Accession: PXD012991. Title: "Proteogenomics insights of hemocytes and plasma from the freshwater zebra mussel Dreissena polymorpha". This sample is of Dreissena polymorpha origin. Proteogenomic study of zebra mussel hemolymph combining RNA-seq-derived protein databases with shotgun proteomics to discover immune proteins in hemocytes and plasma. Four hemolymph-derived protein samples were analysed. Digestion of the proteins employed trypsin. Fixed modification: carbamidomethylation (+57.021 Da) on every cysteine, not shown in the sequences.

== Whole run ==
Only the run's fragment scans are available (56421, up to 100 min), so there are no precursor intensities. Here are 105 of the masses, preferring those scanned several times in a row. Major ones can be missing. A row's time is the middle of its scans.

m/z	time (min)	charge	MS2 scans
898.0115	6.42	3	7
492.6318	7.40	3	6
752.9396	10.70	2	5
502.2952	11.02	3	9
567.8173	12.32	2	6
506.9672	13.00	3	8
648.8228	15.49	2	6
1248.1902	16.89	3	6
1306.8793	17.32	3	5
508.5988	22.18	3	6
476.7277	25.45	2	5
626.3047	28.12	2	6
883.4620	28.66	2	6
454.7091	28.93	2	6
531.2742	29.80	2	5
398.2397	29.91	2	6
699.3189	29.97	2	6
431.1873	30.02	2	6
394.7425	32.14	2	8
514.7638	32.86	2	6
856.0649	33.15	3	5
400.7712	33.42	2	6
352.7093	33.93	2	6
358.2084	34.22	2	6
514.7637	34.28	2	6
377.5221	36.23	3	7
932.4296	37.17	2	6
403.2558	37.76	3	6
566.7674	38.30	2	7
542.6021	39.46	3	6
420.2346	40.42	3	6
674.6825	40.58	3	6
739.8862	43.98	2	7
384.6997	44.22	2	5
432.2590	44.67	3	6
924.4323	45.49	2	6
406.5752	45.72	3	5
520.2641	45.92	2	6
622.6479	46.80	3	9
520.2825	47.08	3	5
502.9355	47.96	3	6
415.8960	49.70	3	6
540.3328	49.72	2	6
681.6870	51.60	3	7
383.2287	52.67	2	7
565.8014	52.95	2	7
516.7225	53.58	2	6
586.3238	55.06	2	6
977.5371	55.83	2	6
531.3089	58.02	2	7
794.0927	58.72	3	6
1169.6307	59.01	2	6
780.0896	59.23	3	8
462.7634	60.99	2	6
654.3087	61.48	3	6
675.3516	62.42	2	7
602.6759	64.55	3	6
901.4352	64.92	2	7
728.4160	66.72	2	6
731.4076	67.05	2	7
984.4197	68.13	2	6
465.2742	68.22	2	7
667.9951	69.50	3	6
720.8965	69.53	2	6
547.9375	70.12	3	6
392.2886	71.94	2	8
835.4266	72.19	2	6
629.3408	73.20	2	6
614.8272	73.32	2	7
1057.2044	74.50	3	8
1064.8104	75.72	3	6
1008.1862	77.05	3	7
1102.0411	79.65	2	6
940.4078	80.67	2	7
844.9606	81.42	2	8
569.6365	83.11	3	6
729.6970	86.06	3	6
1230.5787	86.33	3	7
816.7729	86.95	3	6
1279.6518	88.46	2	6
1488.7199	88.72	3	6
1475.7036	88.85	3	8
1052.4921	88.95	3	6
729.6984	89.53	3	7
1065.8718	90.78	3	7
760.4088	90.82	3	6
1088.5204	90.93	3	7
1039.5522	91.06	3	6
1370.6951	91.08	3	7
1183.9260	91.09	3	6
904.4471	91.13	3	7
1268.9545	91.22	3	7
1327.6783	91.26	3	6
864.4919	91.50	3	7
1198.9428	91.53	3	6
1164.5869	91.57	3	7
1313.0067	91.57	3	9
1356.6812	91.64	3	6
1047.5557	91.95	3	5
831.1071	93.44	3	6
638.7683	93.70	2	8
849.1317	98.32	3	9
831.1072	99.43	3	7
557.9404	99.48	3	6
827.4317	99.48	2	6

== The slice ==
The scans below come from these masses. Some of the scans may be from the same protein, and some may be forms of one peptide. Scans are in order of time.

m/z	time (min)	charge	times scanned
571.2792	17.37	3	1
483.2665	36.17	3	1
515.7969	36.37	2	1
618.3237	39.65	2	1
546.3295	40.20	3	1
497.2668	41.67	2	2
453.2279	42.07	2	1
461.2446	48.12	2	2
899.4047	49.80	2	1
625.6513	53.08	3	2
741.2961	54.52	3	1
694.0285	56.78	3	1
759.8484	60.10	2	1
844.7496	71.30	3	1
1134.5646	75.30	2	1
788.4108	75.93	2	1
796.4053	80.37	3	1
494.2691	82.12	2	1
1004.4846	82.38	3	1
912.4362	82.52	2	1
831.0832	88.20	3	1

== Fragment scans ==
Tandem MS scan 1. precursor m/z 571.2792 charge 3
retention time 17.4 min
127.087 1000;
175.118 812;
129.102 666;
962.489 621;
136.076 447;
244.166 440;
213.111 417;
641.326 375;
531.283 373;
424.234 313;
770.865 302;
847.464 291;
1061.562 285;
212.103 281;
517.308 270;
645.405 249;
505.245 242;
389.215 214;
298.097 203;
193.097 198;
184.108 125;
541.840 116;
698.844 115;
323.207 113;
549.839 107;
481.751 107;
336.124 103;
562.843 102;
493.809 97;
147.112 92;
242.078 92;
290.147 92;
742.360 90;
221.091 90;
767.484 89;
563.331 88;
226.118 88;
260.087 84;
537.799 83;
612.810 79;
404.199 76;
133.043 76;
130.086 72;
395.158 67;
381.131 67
Sequence: unidentified

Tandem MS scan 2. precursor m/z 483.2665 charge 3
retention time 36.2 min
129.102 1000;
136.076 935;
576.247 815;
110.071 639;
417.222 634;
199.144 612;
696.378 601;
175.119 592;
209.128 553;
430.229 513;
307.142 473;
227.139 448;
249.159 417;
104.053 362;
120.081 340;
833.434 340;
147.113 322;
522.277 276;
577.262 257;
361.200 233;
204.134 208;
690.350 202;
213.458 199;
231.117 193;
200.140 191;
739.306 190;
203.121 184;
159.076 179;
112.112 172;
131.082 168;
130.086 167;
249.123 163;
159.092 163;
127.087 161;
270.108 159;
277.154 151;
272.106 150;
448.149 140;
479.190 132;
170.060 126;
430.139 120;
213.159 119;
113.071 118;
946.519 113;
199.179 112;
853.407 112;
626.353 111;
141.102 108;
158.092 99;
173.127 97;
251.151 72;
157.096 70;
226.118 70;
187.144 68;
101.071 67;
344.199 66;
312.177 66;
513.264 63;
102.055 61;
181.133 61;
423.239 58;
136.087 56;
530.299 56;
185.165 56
Sequence: GTMVLIHGEVVHR
Reliability: 99%
Protein: Phytanoyl-CoA dioxygenase domain-containing protein 1 (DPMN_154753, A0A9D4JA87)
Ions assigned: 102.06 [Imm-E]; 104.05 [Imm-M]; 110.07 [Imm-H]; 131.08 [a2]; 158.09 [y1-NH3]; 159.08 [b2]; 175.12 [y1]; 272.11 [b3-H2O]; 312.18 [y2]; 344.20 [internal MVL]; 417.22 [y7(2+)]; 530.30 [y9(2+)]; 696.38 [y6]; 833.43 [y7]; 946.52 [y8]
Likely interfering peptide: LYIM[+15.9949]PEGK (2+, m/z 483.75): 147.11 [y1]; 204.13 [y2]; 277.15 [b2]; 430.23 [y4]; 577.26 [y5]; 690.35 [y6]; 853.41 [y7]

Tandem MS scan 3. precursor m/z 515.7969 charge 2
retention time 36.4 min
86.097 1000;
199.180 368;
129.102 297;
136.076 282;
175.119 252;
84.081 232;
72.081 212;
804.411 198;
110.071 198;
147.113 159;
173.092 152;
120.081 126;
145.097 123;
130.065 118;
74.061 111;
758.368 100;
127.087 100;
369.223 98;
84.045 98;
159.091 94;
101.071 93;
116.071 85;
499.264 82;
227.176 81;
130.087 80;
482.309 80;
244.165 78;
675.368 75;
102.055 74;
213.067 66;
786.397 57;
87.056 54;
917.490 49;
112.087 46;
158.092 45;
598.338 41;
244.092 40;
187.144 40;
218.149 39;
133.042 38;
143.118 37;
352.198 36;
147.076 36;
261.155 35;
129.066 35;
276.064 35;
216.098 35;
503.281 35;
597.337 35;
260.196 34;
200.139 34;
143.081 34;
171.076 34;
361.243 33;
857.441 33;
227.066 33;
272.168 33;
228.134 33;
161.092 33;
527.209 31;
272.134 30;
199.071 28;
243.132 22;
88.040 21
Sequence: LIEANETLK
Reliability: 75%
Could also be: another sequence or form (25%)
Protein: NADPH-dependent FMN reductase-like domain-containing protein (DPMN_047477, A0A9D4DAF2), if the peptide is right
Ions assigned: 74.06 [Imm-T]; 84.05 [Imm-E-H2O]; 84.08 [Imm-K-NH3]; 86.10 [Imm-L/I]; 87.06 [Imm-N]; 102.06 [Imm-E]; 129.10 [y1-H2O]; 130.09 [y1-NH3]; 147.11 [y1]; 199.18 [a2]; 227.18 [b2]; 260.20 [y2]; 361.24 [y3]; 675.37 [y6]; 786.40 [y7-H2O]; 804.41 [y7]; 917.49 [y8]

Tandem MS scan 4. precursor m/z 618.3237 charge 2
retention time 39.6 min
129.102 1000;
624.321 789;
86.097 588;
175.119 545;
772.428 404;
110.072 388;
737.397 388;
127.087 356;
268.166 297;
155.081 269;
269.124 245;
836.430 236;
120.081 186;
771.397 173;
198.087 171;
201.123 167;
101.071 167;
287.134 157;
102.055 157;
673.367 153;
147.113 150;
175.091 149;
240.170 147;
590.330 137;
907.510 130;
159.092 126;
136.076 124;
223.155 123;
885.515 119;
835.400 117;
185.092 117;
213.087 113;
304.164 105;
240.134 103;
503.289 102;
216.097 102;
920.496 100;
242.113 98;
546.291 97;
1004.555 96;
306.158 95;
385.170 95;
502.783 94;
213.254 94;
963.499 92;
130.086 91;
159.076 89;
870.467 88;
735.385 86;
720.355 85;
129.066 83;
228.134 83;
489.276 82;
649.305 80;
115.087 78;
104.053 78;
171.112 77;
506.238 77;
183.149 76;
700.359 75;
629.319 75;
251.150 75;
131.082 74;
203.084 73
Sequence: GASAIVM[+15.9949]TGGLSR
Reliability: 99%
Protein: Uncharacterized protein (DPMN_114153, A0A9D4KIX5)
Ions assigned: 86.10 [Imm-L/I]; 101.07 [a2]; 104.05 [Imm-M]; 129.07 [b2]; 175.12 [y1]; 198.09 [b3-H2O]; 216.10 [b3]; 228.13 [internal GGL]; 269.12 [b4-H2O]; 287.13 [b4]; 489.28 [y5]; 590.33 [y6]; 772.43 [y8-CH4SO]; 836.43 [y8]; 885.52 [y9-CH4SO]

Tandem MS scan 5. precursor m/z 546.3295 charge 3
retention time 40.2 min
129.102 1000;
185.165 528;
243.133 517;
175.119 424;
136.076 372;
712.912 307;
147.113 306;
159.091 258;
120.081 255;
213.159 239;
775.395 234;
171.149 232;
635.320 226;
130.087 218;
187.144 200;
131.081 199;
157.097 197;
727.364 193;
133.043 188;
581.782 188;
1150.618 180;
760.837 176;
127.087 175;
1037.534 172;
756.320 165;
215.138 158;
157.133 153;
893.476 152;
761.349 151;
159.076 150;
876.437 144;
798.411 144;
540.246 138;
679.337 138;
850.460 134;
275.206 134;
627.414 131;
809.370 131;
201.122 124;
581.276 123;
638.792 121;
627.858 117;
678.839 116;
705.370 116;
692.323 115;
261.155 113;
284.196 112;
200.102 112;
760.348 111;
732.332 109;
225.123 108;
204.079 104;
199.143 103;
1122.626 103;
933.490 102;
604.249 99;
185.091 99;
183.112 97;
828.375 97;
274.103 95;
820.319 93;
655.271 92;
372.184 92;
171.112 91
Sequence: VLAVAADVRDPAAIKK
Reliability: 90%
Protein: 2,4-dienoyl-CoA reductase, mitochondrial (DPMN_170479, A0A9D4DZC3)
Ions assigned: 129.10 [y1-H2O]; 130.09 [y1-NH3]; 147.11 [y1]; 185.17 [a2]; 213.16 [b2]; 275.21 [y2]; 284.20 [b3]; 627.41 [y6]; 627.86 [y12(2+)]; 712.91 [y14(2+)]

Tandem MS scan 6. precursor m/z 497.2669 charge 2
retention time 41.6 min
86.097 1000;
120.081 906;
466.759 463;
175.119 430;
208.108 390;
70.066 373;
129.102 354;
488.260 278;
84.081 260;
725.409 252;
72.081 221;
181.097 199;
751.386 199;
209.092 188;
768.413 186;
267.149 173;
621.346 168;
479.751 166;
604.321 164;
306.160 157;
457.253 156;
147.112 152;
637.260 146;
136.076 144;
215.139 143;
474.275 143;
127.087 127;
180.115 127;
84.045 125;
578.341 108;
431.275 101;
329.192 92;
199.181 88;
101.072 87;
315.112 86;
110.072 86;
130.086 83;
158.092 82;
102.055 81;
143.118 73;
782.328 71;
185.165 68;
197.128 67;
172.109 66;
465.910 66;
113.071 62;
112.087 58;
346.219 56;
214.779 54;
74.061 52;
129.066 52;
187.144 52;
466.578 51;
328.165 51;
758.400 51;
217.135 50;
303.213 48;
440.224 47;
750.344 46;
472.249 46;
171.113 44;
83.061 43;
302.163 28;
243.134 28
Sequence: QPFFQK[+43.0058]R
Reliability: 90%
Protein: SET protein (DPMN_149812, A0A9D4FEH6)
Ions assigned: 70.07 [Imm-P]; 84.05 [Imm-Q-NH3]; 101.07 [a1]; 112.09 [Imm-R-NH3]; 120.08 [Imm-F]; 158.09 [y1-NH3]; 175.12 [y1]; 208.11 [b2-H2O]; 209.09 [b2-NH3]; 329.19 [y2-NH3]; 346.22 [y2]; 457.25 [y3-NH3]; 474.28 [y3]; 488.26 [precursor-H2O(2+)]; 604.32 [y4-NH3]; 621.35 [y4]; 751.39 [y5-NH3]; 768.41 [y5]

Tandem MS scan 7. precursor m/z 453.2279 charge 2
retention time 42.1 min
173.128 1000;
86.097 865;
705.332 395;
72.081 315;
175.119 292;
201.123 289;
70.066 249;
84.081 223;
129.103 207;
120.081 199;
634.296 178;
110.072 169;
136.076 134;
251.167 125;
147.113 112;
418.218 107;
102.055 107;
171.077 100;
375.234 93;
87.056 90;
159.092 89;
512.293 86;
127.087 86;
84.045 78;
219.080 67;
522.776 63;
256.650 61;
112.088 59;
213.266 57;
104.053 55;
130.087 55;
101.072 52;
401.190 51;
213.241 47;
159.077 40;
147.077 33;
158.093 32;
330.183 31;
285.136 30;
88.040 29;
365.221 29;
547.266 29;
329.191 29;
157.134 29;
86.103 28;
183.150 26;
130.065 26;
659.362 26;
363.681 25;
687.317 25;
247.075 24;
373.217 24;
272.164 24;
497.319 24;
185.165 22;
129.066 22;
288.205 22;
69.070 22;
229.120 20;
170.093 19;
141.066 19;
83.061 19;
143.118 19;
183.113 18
Sequence: SLASEWGR
Reliability: 99%
Protein: 2,4-dienoyl-CoA reductase, mitochondrial (DPMN_170479, A0A9D4DZC3)
Ions assigned: 84.05 [Imm-E-H2O]; 86.10 [Imm-L/I]; 102.06 [Imm-E]; 112.09 [Imm-R-NH3]; 141.07 [internal AS-H2O]; 158.09 [y1-NH3]; 159.08 [internal AS]; 159.09 [Imm-W]; 173.13 [a2]; 175.12 [y1]; 183.11 [b2-H2O]; 201.12 [b2]; 272.16 [b3]; 401.19 [y3-NH3]; 418.22 [y3]; 547.27 [y4]; 634.30 [y5]; 687.32 [y6-H2O]; 705.33 [y6]

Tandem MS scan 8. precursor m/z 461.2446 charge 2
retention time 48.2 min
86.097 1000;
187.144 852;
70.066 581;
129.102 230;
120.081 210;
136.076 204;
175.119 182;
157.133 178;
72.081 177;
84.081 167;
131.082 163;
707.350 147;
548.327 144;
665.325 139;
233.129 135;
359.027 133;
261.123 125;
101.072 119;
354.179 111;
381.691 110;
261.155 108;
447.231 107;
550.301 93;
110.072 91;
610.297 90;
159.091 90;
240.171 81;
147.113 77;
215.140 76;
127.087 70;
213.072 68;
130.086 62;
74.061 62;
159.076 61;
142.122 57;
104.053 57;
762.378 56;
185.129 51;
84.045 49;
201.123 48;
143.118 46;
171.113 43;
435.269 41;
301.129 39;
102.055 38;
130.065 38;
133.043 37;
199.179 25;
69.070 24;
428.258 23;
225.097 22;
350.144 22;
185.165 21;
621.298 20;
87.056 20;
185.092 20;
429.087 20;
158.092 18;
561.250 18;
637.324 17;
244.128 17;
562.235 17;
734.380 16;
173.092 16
Sequence: TIPYWNK
Reliability: 98%
Protein: lysozyme (DPMN_180272, A0A9D4EFK7)
Ions assigned: 70.07 [Imm-P]; 74.06 [a1]; 84.08 [Imm-K-NH3]; 86.10 [Imm-L/I]; 87.06 [Imm-N]; 129.10 [y1-H2O]; 130.09 [y1-NH3]; 136.08 [Imm-Y]; 147.11 [y1]; 159.09 [Imm-W]; 187.14 [a2]; 215.14 [b2]; 233.13 [internal PY-CO]; 244.13 [y2-NH3]; 261.12 [internal PY]; 261.16 [y2]; 301.13 [internal WN]; 354.18 [y5(2+)]; 447.23 [y3]; 610.30 [y4]; 707.35 [y5]

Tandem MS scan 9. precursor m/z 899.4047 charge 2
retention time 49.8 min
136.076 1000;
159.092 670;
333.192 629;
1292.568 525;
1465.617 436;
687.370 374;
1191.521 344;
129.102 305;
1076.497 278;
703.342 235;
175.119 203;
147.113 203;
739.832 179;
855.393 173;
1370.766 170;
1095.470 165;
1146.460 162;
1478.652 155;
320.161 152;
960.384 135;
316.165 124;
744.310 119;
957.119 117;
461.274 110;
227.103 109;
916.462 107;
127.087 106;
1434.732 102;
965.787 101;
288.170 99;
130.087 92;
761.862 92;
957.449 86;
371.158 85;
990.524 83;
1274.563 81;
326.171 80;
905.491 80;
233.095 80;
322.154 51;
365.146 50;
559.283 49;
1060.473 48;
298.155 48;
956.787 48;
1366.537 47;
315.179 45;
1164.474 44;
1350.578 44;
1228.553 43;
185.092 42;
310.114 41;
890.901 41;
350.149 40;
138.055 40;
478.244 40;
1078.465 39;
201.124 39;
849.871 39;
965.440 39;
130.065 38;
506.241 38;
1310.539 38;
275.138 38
Sequence: VGYWTDCGRPGTDWK
Reliability: 99%
Protein: lysozyme (DPMN_180272, A0A9D4EFK7)
Ions assigned: 129.10 [a2]; 130.09 [y1-NH3]; 136.08 [Imm-Y]; 147.11 [y1]; 159.09 [Imm-W]; 316.17 [y2-NH3]; 320.16 [b3]; 322.15 [internal YW-CO]; 333.19 [y2]; 350.15 [internal YW]; 371.16 [internal PGTD]; 478.24 [a4]; 506.24 [b4]; 703.34 [y6]; 739.83 [y12(2+)]; 849.87 [y14(2+)]; 890.90 [precursor-NH3(2+)]; 916.46 [y8]; 1076.50 [y9]; 1095.47 [b9]; 1191.52 [y10]; 1274.56 [y11-H2O]; 1292.57 [y11]; 1350.58 [b12]; 1465.62 [b13]; 1478.65 [y12]

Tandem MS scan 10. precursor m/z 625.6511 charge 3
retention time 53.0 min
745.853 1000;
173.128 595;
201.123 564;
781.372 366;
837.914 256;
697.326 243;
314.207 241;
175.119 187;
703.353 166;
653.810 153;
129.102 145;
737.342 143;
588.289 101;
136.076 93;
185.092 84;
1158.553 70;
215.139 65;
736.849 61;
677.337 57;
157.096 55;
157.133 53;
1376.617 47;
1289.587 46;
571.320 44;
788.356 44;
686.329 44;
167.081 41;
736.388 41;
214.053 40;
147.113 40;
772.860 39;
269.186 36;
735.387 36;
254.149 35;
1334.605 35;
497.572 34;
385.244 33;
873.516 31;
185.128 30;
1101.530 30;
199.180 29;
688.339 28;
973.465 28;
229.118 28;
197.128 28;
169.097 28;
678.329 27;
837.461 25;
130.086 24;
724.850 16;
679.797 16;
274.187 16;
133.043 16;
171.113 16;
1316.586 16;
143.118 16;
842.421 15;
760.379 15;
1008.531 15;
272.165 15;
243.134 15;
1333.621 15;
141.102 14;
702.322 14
Sequence: SLLAPSMGGAMRPGPYNR
Reliability: 90%
Protein: RRM domain-containing protein (DPMN_181870, A0A9D4I4T8)
Ions assigned: 136.08 [Imm-Y]; 141.10 [internal AP-CO]; 157.10 [internal PS-CO]; 157.13 [internal LA-CO]; 167.08 [internal PS-H2O]; 169.10 [internal AP]; 173.13 [a2]; 175.12 [y1]; 185.09 [internal PS]; 185.13 [internal LA]; 201.12 [b2]; 314.21 [b3]; 385.24 [b4]; 588.29 [y11(2+)]; 653.81 [y12(2+)]; 686.33 [y6-NH3]; 697.33 [y13(2+)]; 703.35 [y6]; 736.85 [y14-H2O(2+)]; 737.34 [y14-NH3(2+)]; 745.85 [y14(2+)]; 772.86 [y15-NH3(2+)]; 781.37 [y15(2+)]; 837.91 [y16(2+)]; 842.42 [y7-NH3]; 973.47 [y8-NH3]; 1101.53 [y10-NH3]; 1158.55 [y11-NH3]; 1289.59 [y12-NH3]; 1376.62 [y13-NH3]

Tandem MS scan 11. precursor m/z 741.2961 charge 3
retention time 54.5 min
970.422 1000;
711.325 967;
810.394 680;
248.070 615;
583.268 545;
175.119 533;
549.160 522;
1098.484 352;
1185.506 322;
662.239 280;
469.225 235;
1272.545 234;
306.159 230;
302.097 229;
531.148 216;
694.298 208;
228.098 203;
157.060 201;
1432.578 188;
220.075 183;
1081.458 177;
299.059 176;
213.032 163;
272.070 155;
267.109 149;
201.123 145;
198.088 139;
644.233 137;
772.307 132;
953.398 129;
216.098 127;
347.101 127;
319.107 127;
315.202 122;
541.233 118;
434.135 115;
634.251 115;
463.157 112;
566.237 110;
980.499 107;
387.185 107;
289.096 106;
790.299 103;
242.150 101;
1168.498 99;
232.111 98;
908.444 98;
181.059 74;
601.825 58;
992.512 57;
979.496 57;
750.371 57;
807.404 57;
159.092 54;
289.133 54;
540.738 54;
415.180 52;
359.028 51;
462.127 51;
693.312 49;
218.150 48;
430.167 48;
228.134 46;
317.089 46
Sequence: SCADDIQCSSQCVQNYMR
Reliability: 99%
Protein: lysozyme (DPMN_180272, A0A9D4EFK7)
Ions assigned: 175.12 [y1]; 198.09 [internal SQ-H2O]; 216.10 [internal SQ]; 220.08 [a2]; 228.13 [internal VQ]; 242.15 [internal IQ]; 248.07 [b2]; 289.10 [internal QC]; 289.13 [y2-NH3]; 302.10 [internal ADD]; 306.16 [y2]; 319.11 [b3]; 347.10 [internal CAD]; 415.18 [internal ADDI]; 434.14 [b4]; 462.13 [internal CADD]; 469.23 [y3]; 531.15 [b5-H2O]; 541.23 [y8-NH3(2+)]; 549.16 [b5]; 566.24 [y4-NH3]; 583.27 [y4]; 634.25 [a6]; 644.23 [b6-H2O]; 662.24 [b6]; 694.30 [y5-NH3]; 711.33 [y5]; 790.30 [b7]; 810.39 [y6]; 953.40 [y7-NH3]; 970.42 [y7]; 1081.46 [y8-NH3]; 1098.48 [y8]; 1168.50 [y9-NH3]; 1185.51 [y9]; 1272.55 [y10]; 1432.58 [y11]

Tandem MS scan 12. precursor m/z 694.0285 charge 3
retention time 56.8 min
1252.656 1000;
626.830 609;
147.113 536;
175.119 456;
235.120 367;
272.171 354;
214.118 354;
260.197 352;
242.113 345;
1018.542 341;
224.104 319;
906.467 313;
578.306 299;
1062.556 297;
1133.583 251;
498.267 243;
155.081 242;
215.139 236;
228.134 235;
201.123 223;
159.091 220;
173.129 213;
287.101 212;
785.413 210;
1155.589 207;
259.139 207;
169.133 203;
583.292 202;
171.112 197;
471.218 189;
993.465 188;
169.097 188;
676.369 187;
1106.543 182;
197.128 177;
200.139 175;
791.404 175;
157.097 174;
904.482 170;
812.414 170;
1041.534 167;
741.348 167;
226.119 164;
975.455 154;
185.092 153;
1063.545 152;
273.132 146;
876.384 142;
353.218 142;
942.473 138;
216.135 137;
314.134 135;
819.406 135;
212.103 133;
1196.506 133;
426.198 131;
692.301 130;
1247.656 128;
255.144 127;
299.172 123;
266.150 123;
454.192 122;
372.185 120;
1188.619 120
Sequence: ATSPVTFELAGVSTNEATRK via the M+1 peak
Reliability: 65%
Could also be: another sequence or form (35%)
Protein: BRO1 domain-containing protein (DPMN_094536, A0A9D4R2R7), if the peptide is right
Ions assigned: 147.11 [y1]; 155.08 [b2-H2O]; 242.11 [b3-H2O]; 812.41 [y15(2+)]; 906.47 [y8]; 1062.56 [y10]; 1133.58 [y11]; 1155.59 [b12-H2O]

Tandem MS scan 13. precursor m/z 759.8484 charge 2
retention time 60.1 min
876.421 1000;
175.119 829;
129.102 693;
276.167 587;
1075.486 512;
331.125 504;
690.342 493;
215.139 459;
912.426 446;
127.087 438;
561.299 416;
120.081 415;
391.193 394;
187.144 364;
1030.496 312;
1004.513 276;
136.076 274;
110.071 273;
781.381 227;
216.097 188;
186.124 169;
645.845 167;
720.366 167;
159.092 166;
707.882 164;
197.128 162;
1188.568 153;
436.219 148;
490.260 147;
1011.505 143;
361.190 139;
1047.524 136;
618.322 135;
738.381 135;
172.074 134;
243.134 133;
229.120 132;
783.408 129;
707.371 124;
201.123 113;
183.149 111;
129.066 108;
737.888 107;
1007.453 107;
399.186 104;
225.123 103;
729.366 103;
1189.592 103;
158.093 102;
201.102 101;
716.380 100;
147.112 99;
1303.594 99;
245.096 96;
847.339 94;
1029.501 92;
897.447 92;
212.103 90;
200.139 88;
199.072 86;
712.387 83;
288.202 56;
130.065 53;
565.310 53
Sequence: TNDLYMYNIDTR
Reliability: 99%
Protein: Uncharacterized protein (DPMN_159702, A0A9D4ENS5)
Ions assigned: 136.08 [Imm-Y]; 158.09 [y1-NH3]; 175.12 [y1]; 199.07 [b2-NH3]; 216.10 [b2]; 276.17 [y2]; 331.13 [b3]; 391.19 [y3]; 618.32 [y5]; 781.38 [y6]; 912.43 [y7]; 1075.49 [y8]; 1188.57 [y9]; 1303.59 [y10]

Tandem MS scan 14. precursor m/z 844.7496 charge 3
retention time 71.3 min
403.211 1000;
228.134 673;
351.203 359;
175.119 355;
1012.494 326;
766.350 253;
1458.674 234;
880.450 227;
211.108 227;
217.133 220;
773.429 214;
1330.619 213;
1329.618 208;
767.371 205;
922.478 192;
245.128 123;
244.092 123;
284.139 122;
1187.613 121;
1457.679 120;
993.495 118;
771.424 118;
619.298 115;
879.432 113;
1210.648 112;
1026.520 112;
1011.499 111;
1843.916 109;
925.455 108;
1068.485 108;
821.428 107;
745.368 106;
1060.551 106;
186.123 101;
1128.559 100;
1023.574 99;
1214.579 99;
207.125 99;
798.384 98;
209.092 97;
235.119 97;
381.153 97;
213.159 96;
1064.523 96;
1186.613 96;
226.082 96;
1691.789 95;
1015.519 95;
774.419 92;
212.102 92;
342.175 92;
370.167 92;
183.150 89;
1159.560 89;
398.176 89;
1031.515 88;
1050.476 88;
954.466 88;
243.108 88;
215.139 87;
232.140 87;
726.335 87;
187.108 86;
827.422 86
Sequence: QPGIGGEVTPHQDSTFLFTDPMR via the M+2 peak
Reliability: 90%
Protein: Phytanoyl-CoA dioxygenase domain-containing protein 1 (DPMN_154753, A0A9D4JA87)
Ions assigned: 175.12 [y1]; 209.09 [b2-NH3]; 226.08 [internal GGE-H2O]; 228.13 [internal GIG]; 244.09 [internal GGE]; 381.15 [internal HQD]; 403.21 [y3]; 619.30 [y5]; 766.35 [y6]; 821.43 [b9-H2O]; 879.43 [y7]; 1026.52 [y8]; 1064.52 [b20(2+)]; 1214.58 [y10]; 1329.62 [y11]; 1330.62 [y11 iso1]; 1457.68 [y12]; 1458.67 [y12 iso1]; 1691.79 [y14]

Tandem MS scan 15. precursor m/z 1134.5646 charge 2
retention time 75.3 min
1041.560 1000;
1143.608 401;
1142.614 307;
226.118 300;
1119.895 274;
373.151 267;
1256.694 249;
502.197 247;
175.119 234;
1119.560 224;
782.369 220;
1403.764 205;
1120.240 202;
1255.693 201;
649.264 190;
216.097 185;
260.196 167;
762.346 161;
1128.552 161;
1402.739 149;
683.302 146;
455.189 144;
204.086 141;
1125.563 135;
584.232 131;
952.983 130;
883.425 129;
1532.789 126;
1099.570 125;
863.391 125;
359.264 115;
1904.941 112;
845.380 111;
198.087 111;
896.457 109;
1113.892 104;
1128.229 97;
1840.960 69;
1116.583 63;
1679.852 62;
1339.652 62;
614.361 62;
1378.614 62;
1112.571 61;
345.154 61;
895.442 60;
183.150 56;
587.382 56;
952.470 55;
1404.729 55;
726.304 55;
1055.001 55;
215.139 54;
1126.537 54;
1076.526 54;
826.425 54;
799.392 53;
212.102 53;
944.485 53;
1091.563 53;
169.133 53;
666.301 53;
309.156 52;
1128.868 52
Sequence: NTFPQM[+15.9949]EFLTPGNADEVVLK via the M+2 peak
Reliability: 98%
Protein: Uncharacterized protein (DPMN_114153, A0A9D4KIX5)
Ions assigned: 198.09 [b2-H2O]; 216.10 [b2]; 260.20 [y2]; 345.15 [b3-H2O]; 359.26 [y3]; 373.15 [internal PQM[+15.9949]]; 455.19 [internal PGNAD]; 502.20 [internal PQM[+15.9949]E]; 584.23 [internal PGNADE]; 587.38 [y5]; 649.26 [internal PQM[+15.9949]EF]; 762.35 [internal PQM[+15.9949]EFL]; 895.44 [y16-NH3(2+)]; 952.47 [y17(2+)]; 1041.56 [y10]; 1076.53 [y19(2+)]; 1125.56 [y11-NH3]; 1142.61 [y11]; 1143.61 [y11 iso1]; 1255.69 [y12]; 1256.69 [y12 iso1]; 1402.74 [y13]

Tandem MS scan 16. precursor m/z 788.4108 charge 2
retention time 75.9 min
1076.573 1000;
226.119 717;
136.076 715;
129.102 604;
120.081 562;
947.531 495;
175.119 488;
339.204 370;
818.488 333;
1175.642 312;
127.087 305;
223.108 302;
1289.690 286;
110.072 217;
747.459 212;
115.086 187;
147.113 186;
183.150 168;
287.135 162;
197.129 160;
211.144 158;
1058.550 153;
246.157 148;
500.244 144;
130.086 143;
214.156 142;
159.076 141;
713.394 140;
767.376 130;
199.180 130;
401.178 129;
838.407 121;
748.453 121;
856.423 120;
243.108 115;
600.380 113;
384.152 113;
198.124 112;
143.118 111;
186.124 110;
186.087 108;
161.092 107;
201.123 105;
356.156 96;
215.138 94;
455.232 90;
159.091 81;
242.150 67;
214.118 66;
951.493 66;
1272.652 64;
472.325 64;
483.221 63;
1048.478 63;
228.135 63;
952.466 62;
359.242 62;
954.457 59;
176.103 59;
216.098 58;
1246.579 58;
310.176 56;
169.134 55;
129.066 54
Sequence: TGQNVEEAFQLLAR
Reliability: 99%
Protein: Ras-related protein Rab-39B (DPMN_052612, A0A9D4CLT7)
Ions assigned: 120.08 [Imm-F]; 159.08 [b2]; 175.12 [y1]; 186.09 [internal GQ]; 186.12 [internal NV-CO]; 214.12 [internal NV]; 214.16 [internal QL-CO]; 242.15 [internal QL]; 243.11 [internal QN]; 246.16 [y2]; 287.14 [b3]; 359.24 [y3]; 384.15 [b4-NH3]; 401.18 [b4]; 472.33 [y4]; 483.22 [b5-NH3]; 500.24 [b5]; 600.38 [y5]; 818.49 [y7]; 947.53 [y8]; 1076.57 [y9]; 1175.64 [y10]; 1272.65 [y11-NH3]; 1289.69 [y11]

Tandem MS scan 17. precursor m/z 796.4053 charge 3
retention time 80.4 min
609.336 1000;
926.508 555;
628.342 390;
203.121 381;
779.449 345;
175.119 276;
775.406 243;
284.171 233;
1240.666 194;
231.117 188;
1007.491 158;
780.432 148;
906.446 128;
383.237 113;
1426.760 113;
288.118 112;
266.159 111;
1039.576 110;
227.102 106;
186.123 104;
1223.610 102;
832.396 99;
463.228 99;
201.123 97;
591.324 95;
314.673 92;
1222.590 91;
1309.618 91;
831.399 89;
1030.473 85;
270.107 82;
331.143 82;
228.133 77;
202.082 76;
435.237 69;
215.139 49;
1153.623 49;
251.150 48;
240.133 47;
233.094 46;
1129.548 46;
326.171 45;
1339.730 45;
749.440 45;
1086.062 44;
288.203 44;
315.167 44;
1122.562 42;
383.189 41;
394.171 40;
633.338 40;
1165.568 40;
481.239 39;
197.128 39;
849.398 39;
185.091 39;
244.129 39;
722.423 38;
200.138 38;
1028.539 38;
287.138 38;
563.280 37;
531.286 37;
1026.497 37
Sequence: VMTGELGCLSVSNIFGIPEVHK
Reliability: 99%
Protein: NADPH-dependent FMN reductase-like domain-containing protein (DPMN_047477, A0A9D4DAF2)
Ions assigned: 200.14 [internal NI-CO]; 201.12 [internal LS]; 202.08 [internal SN]; 203.12 [a2]; 227.10 [internal PE]; 228.13 [internal NI]; 231.12 [b2]; 233.09 [internal MT]; 266.16 [y2-H2O]; 270.11 [internal TGE-H2O]; 284.17 [y2]; 288.12 [internal TGE]; 315.17 [internal SNI]; 326.17 [internal PEV]; 331.14 [internal LGC]; 383.24 [y3]; 463.23 [internal PEVH]; 591.32 [y5-H2O]; 609.34 [y5]; 722.42 [y6]; 779.45 [y7]; 926.51 [y8]; 1028.54 [y19(2+)]; 1030.47 [b10-H2O]; 1039.58 [y9]; 1129.55 [b11-H2O]; 1153.62 [y10]; 1240.67 [y11]; 1339.73 [y12]; 1426.76 [y13]

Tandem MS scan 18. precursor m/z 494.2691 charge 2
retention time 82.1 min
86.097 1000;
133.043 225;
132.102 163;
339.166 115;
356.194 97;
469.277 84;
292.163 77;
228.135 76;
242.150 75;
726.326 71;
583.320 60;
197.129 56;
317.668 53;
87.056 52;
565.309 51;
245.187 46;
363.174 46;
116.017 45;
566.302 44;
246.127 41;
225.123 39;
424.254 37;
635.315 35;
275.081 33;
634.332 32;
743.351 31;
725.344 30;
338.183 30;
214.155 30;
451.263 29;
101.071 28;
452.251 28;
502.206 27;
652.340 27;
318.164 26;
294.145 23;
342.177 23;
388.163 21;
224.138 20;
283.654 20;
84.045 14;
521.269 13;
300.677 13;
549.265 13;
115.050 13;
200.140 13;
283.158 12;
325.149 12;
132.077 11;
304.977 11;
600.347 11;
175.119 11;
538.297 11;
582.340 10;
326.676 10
Sequence: QLNLNCLI
Reliability: 99%
Protein: Uncharacterized protein (DPMN_114153, A0A9D4KIX5)
Ions assigned: 84.05 [Imm-Q-NH3]; 86.10 [Imm-L/I]; 87.06 [Imm-N]; 101.07 [a1]; 132.10 [y1]; 133.04 [Imm-C(cam)]; 200.14 [internal LN-CO]; 214.16 [a2]; 224.14 [b2-H2O]; 225.12 [b2-NH3]; 228.14 [internal LN]; 242.15 [b2]; 245.19 [y2]; 275.08 [internal NC]; 338.18 [b3-H2O]; 339.17 [b3-NH3]; 342.18 [internal NLN]; 356.19 [b3]; 388.16 [internal LNC]; 451.26 [b4-H2O]; 452.25 [b4-NH3]; 469.28 [b4]; 502.21 [internal NLNC]; 565.31 [b5-H2O]; 583.32 [b5]; 725.34 [b6-H2O]; 726.33 [b6-NH3]; 743.35 [b6]

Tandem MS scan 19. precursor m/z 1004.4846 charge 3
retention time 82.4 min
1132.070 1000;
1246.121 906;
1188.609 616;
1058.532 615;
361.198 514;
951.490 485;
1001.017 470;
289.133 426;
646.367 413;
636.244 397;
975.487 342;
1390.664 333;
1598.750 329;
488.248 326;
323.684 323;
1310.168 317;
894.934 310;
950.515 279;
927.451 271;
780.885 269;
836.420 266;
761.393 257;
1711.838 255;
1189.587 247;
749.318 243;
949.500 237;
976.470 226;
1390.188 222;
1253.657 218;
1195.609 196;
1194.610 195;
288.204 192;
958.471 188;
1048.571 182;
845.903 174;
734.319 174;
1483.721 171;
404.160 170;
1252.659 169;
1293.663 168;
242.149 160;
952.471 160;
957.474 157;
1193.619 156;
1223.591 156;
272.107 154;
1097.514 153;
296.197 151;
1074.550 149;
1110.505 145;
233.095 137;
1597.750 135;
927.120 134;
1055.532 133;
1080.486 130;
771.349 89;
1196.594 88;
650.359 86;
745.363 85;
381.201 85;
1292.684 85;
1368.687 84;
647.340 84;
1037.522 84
Sequence: TMCKDIFDVLVEAGQTIDVDDSRVER
Reliability: 99%
Protein: Uncharacterized protein (DPMN_114153, A0A9D4KIX5)
Ions assigned: 233.10 [b2]; 289.13 [internal CK]; 323.68 [y5(2+)]; 381.20 [y6(2+)]; 404.16 [internal CKD]; 488.25 [y8(2+)]; 636.24 [b5]; 646.37 [y5]; 745.36 [y13(2+)]; 749.32 [b6]; 761.39 [y6]; 780.89 [y14(2+)]; 845.90 [b15-NH3(2+)]; 894.93 [y16(2+)]; 927.12 [y24(3+)]; 927.45 [y24(3+) iso1]; 951.49 [y17(2+)]; 952.47 [b17-H2O(2+)]; 957.47 [y8-H2O]; 958.47 [y8-NH3]; 975.49 [y8]; 1001.02 [y18(2+)]; 1058.53 [y19(2+)]; 1110.51 [b9]; 1132.07 [y20(2+)]; 1188.61 [y21(2+)]; 1223.59 [b10]; 1246.12 [y22(2+)]; 1310.17 [y23(2+)]; 1390.19 [y24(2+)]

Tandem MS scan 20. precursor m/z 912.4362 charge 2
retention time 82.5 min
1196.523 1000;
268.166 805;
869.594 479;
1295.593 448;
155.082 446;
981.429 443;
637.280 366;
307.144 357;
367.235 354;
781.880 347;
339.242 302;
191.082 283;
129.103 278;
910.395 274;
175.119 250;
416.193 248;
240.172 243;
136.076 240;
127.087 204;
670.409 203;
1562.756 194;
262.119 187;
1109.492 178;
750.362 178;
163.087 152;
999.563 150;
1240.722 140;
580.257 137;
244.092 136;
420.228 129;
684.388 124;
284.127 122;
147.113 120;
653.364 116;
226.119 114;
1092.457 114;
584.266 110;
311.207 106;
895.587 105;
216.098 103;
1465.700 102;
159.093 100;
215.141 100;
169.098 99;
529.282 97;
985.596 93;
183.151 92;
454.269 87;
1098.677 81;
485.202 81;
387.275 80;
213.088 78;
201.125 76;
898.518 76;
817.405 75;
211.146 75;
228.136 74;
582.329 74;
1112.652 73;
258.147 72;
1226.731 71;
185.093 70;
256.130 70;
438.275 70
Sequence: [+43.0058]-FAPGLVSQACLGCICK
Reliability: 85%
Could also be: another sequence or form (15%)
Protein: lysozyme (DPMN_180272, A0A9D4EFK7)
Ions assigned: 127.09 [internal PG-CO]; 129.10 [y1-H2O]; 147.11 [y1]; 155.08 [internal PG]; 163.09 [a1]; 169.10 [internal AP]; 191.08 [b1]; 216.10 [internal SQ]; 226.12 [internal APG]; 262.12 [b2]; 268.17 [internal PGL]; 307.14 [y2]; 367.24 [internal PGLV]; 416.19 [b4]; 420.23 [y3]; 454.27 [internal PGLVS]; 529.28 [b5]; 580.26 [y4]; 582.33 [internal PGLVSQ]; 637.28 [y5]; 750.36 [y6]; 781.88 [y14(2+)]; 817.41 [y15(2+)]; 910.40 [y7]; 981.43 [y8]; 1092.46 [y9-NH3]; 1109.49 [y9]; 1196.52 [y10]; 1295.59 [y11]; 1465.70 [y13]; 1562.76 [y14]

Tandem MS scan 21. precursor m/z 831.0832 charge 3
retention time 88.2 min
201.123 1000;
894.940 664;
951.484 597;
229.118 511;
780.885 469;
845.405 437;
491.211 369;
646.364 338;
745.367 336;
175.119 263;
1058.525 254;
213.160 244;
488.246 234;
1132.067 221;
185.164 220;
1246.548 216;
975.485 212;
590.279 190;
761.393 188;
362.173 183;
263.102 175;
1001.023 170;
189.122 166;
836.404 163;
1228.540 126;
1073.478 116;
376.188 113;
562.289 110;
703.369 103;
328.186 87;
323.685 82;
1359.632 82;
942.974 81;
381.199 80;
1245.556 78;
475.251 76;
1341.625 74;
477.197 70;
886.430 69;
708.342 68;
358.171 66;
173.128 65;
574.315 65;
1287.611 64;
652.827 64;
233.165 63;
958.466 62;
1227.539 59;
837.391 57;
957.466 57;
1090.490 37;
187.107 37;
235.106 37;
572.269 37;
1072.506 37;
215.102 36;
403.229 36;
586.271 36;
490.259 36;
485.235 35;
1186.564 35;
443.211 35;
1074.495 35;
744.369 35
Compared with scan 19, this peptide measures about 520.20 Da lighter. Shared peaks include that scan's y8(2+), y13(2+), y14(2+), y16(2+), y17(2+), y18(2+), y19(2+) and y20(2+). Moved by the same mass: that scan's b6 to 229.12 (b2 here).
Sequence: DIFDVLVEAGQTIDVDDSRVER
Reliability: 99%
Protein: Uncharacterized protein (DPMN_114153, A0A9D4KIX5)
Ions assigned: 175.12 [y1]; 185.16 [internal VL-CO]; 187.11 [internal DV-CO]; 201.12 [a2]; 213.16 [internal VL]; 215.10 [internal DV]; 229.12 [b2]; 235.11 [internal FD-CO]; 263.10 [internal FD]; 323.69 [y5(2+)]; 328.19 [internal DVL]; 358.17 [b3-H2O]; 362.17 [internal FDV]; 376.19 [b3]; 381.20 [y6(2+)]; 403.23 [y3]; 443.21 [internal IDVD]; 488.25 [y8(2+)]; 491.21 [b4]; 562.29 [a5]; 572.27 [b5-H2O]; 590.28 [b5]; 646.36 [y5]; 652.83 [y11(2+)]; 703.37 [b6]; 708.34 [y12-NH3(2+)]; 744.37 [y6-NH3]; 745.37 [y13(2+)]; 761.39 [y6]; 780.89 [y14(2+)]; 836.40 [y15-H2O(2+)]; 845.41 [y15(2+)]; 886.43 [y16-NH3(2+)]; 894.94 [y16(2+)]; 942.97 [y17-NH3(2+)]; 951.48 [y17(2+)]; 957.47 [y8-H2O]; 958.47 [y8-NH3]; 975.49 [y8]; 1001.02 [y18(2+)]; 1058.53 [y19(2+)]; 1072.51 [y9-H2O]; 1073.48 [y9-NH3]; 1132.07 [y20(2+)]; 1186.56 [y10-NH3]; 1287.61 [y11-NH3]

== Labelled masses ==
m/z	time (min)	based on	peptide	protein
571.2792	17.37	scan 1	unassigned	-
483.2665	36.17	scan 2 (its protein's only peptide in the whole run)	GTMVLIHGEVVHR	Phytanoyl-CoA dioxygenase domain-containing protein 1 (A0A9D4JA87) (rests on one peptide)
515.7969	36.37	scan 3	LIEANETLK (uncertain)	NADPH-dependent FMN reductase-like domain-containing protein (A0A9D4DAF2), if the peptide is right
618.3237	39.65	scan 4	GASAIVM[+15.9949]TGGLSR	Uncharacterized protein (A0A9D4KIX5)
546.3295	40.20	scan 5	VLAVAADVRDPAAIKK	2,4-dienoyl-CoA reductase, mitochondrial (A0A9D4DZC3)
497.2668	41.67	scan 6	QPFFQK[+43.0058]R	SET protein (A0A9D4FEH6)
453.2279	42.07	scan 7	SLASEWGR	2,4-dienoyl-CoA reductase, mitochondrial (A0A9D4DZC3)
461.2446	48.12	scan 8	TIPYWNK	lysozyme (A0A9D4EFK7)
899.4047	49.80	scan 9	VGYWTDCGRPGTDWK	lysozyme (A0A9D4EFK7)
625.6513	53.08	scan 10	SLLAPSMGGAMRPGPYNR	RRM domain-containing protein (A0A9D4I4T8)
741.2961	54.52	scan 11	SCADDIQCSSQCVQNYMR	lysozyme (A0A9D4EFK7)
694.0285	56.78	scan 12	ATSPVTFELAGVSTNEATRK via the M+1 peak (uncertain)	BRO1 domain-containing protein (A0A9D4R2R7), if the peptide is right
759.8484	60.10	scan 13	TNDLYMYNIDTR	Uncharacterized protein (A0A9D4ENS5)
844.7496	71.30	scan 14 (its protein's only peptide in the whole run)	QPGIGGEVTPHQDSTFLFTDPMR via the M+2 peak	Phytanoyl-CoA dioxygenase domain-containing protein 1 (A0A9D4JA87) (rests on one peptide)
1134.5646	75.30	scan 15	NTFPQM[+15.9949]EFLTPGNADEVVLK via the M+2 peak	Uncharacterized protein (A0A9D4KIX5)
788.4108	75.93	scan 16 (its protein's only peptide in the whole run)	TGQNVEEAFQLLAR	Ras-related protein Rab-39B (A0A9D4CLT7) (rests on one peptide)
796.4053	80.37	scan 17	VMTGELGCLSVSNIFGIPEVHK	NADPH-dependent FMN reductase-like domain-containing protein (A0A9D4DAF2)
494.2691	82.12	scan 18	QLNLNCLI	Uncharacterized protein (A0A9D4KIX5)
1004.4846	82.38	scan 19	TMCKDIFDVLVEAGQTIDVDDSRVER	Uncharacterized protein (A0A9D4KIX5)
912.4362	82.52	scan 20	[+43.0058]-FAPGLVSQACLGCICK	lysozyme (A0A9D4EFK7)
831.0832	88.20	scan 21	DIFDVLVEAGQTIDVDDSRVER	Uncharacterized protein (A0A9D4KIX5)

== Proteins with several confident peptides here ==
- Scans 2 and 14: 2 peptides of Phytanoyl-CoA dioxygenase domain-containing protein 1 (DPMN_154753, A0A9D4JA87). These scans cover residues 140-162 and 232-244 of its 288 residues.
- Scans 4, 15, 18, 19 and 21: 5 peptides of Uncharacterized protein (DPMN_114153, A0A9D4KIX5). These scans cover residues 371-383, 393-412, 458-483 and 558-565 of its 565 residues.
- Scans 5 and 7: 2 peptides of 2,4-dienoyl-CoA reductase, mitochondrial (DPMN_170479, A0A9D4DZC3). These scans cover residues 61-76 and 173-180 of its 285 residues.
- Scans 8, 9, 11 and 20: 4 peptides of lysozyme (DPMN_180272, A0A9D4EFK7). These scans cover residues 108-123, 149-181 and 212-218 of its 228 residues.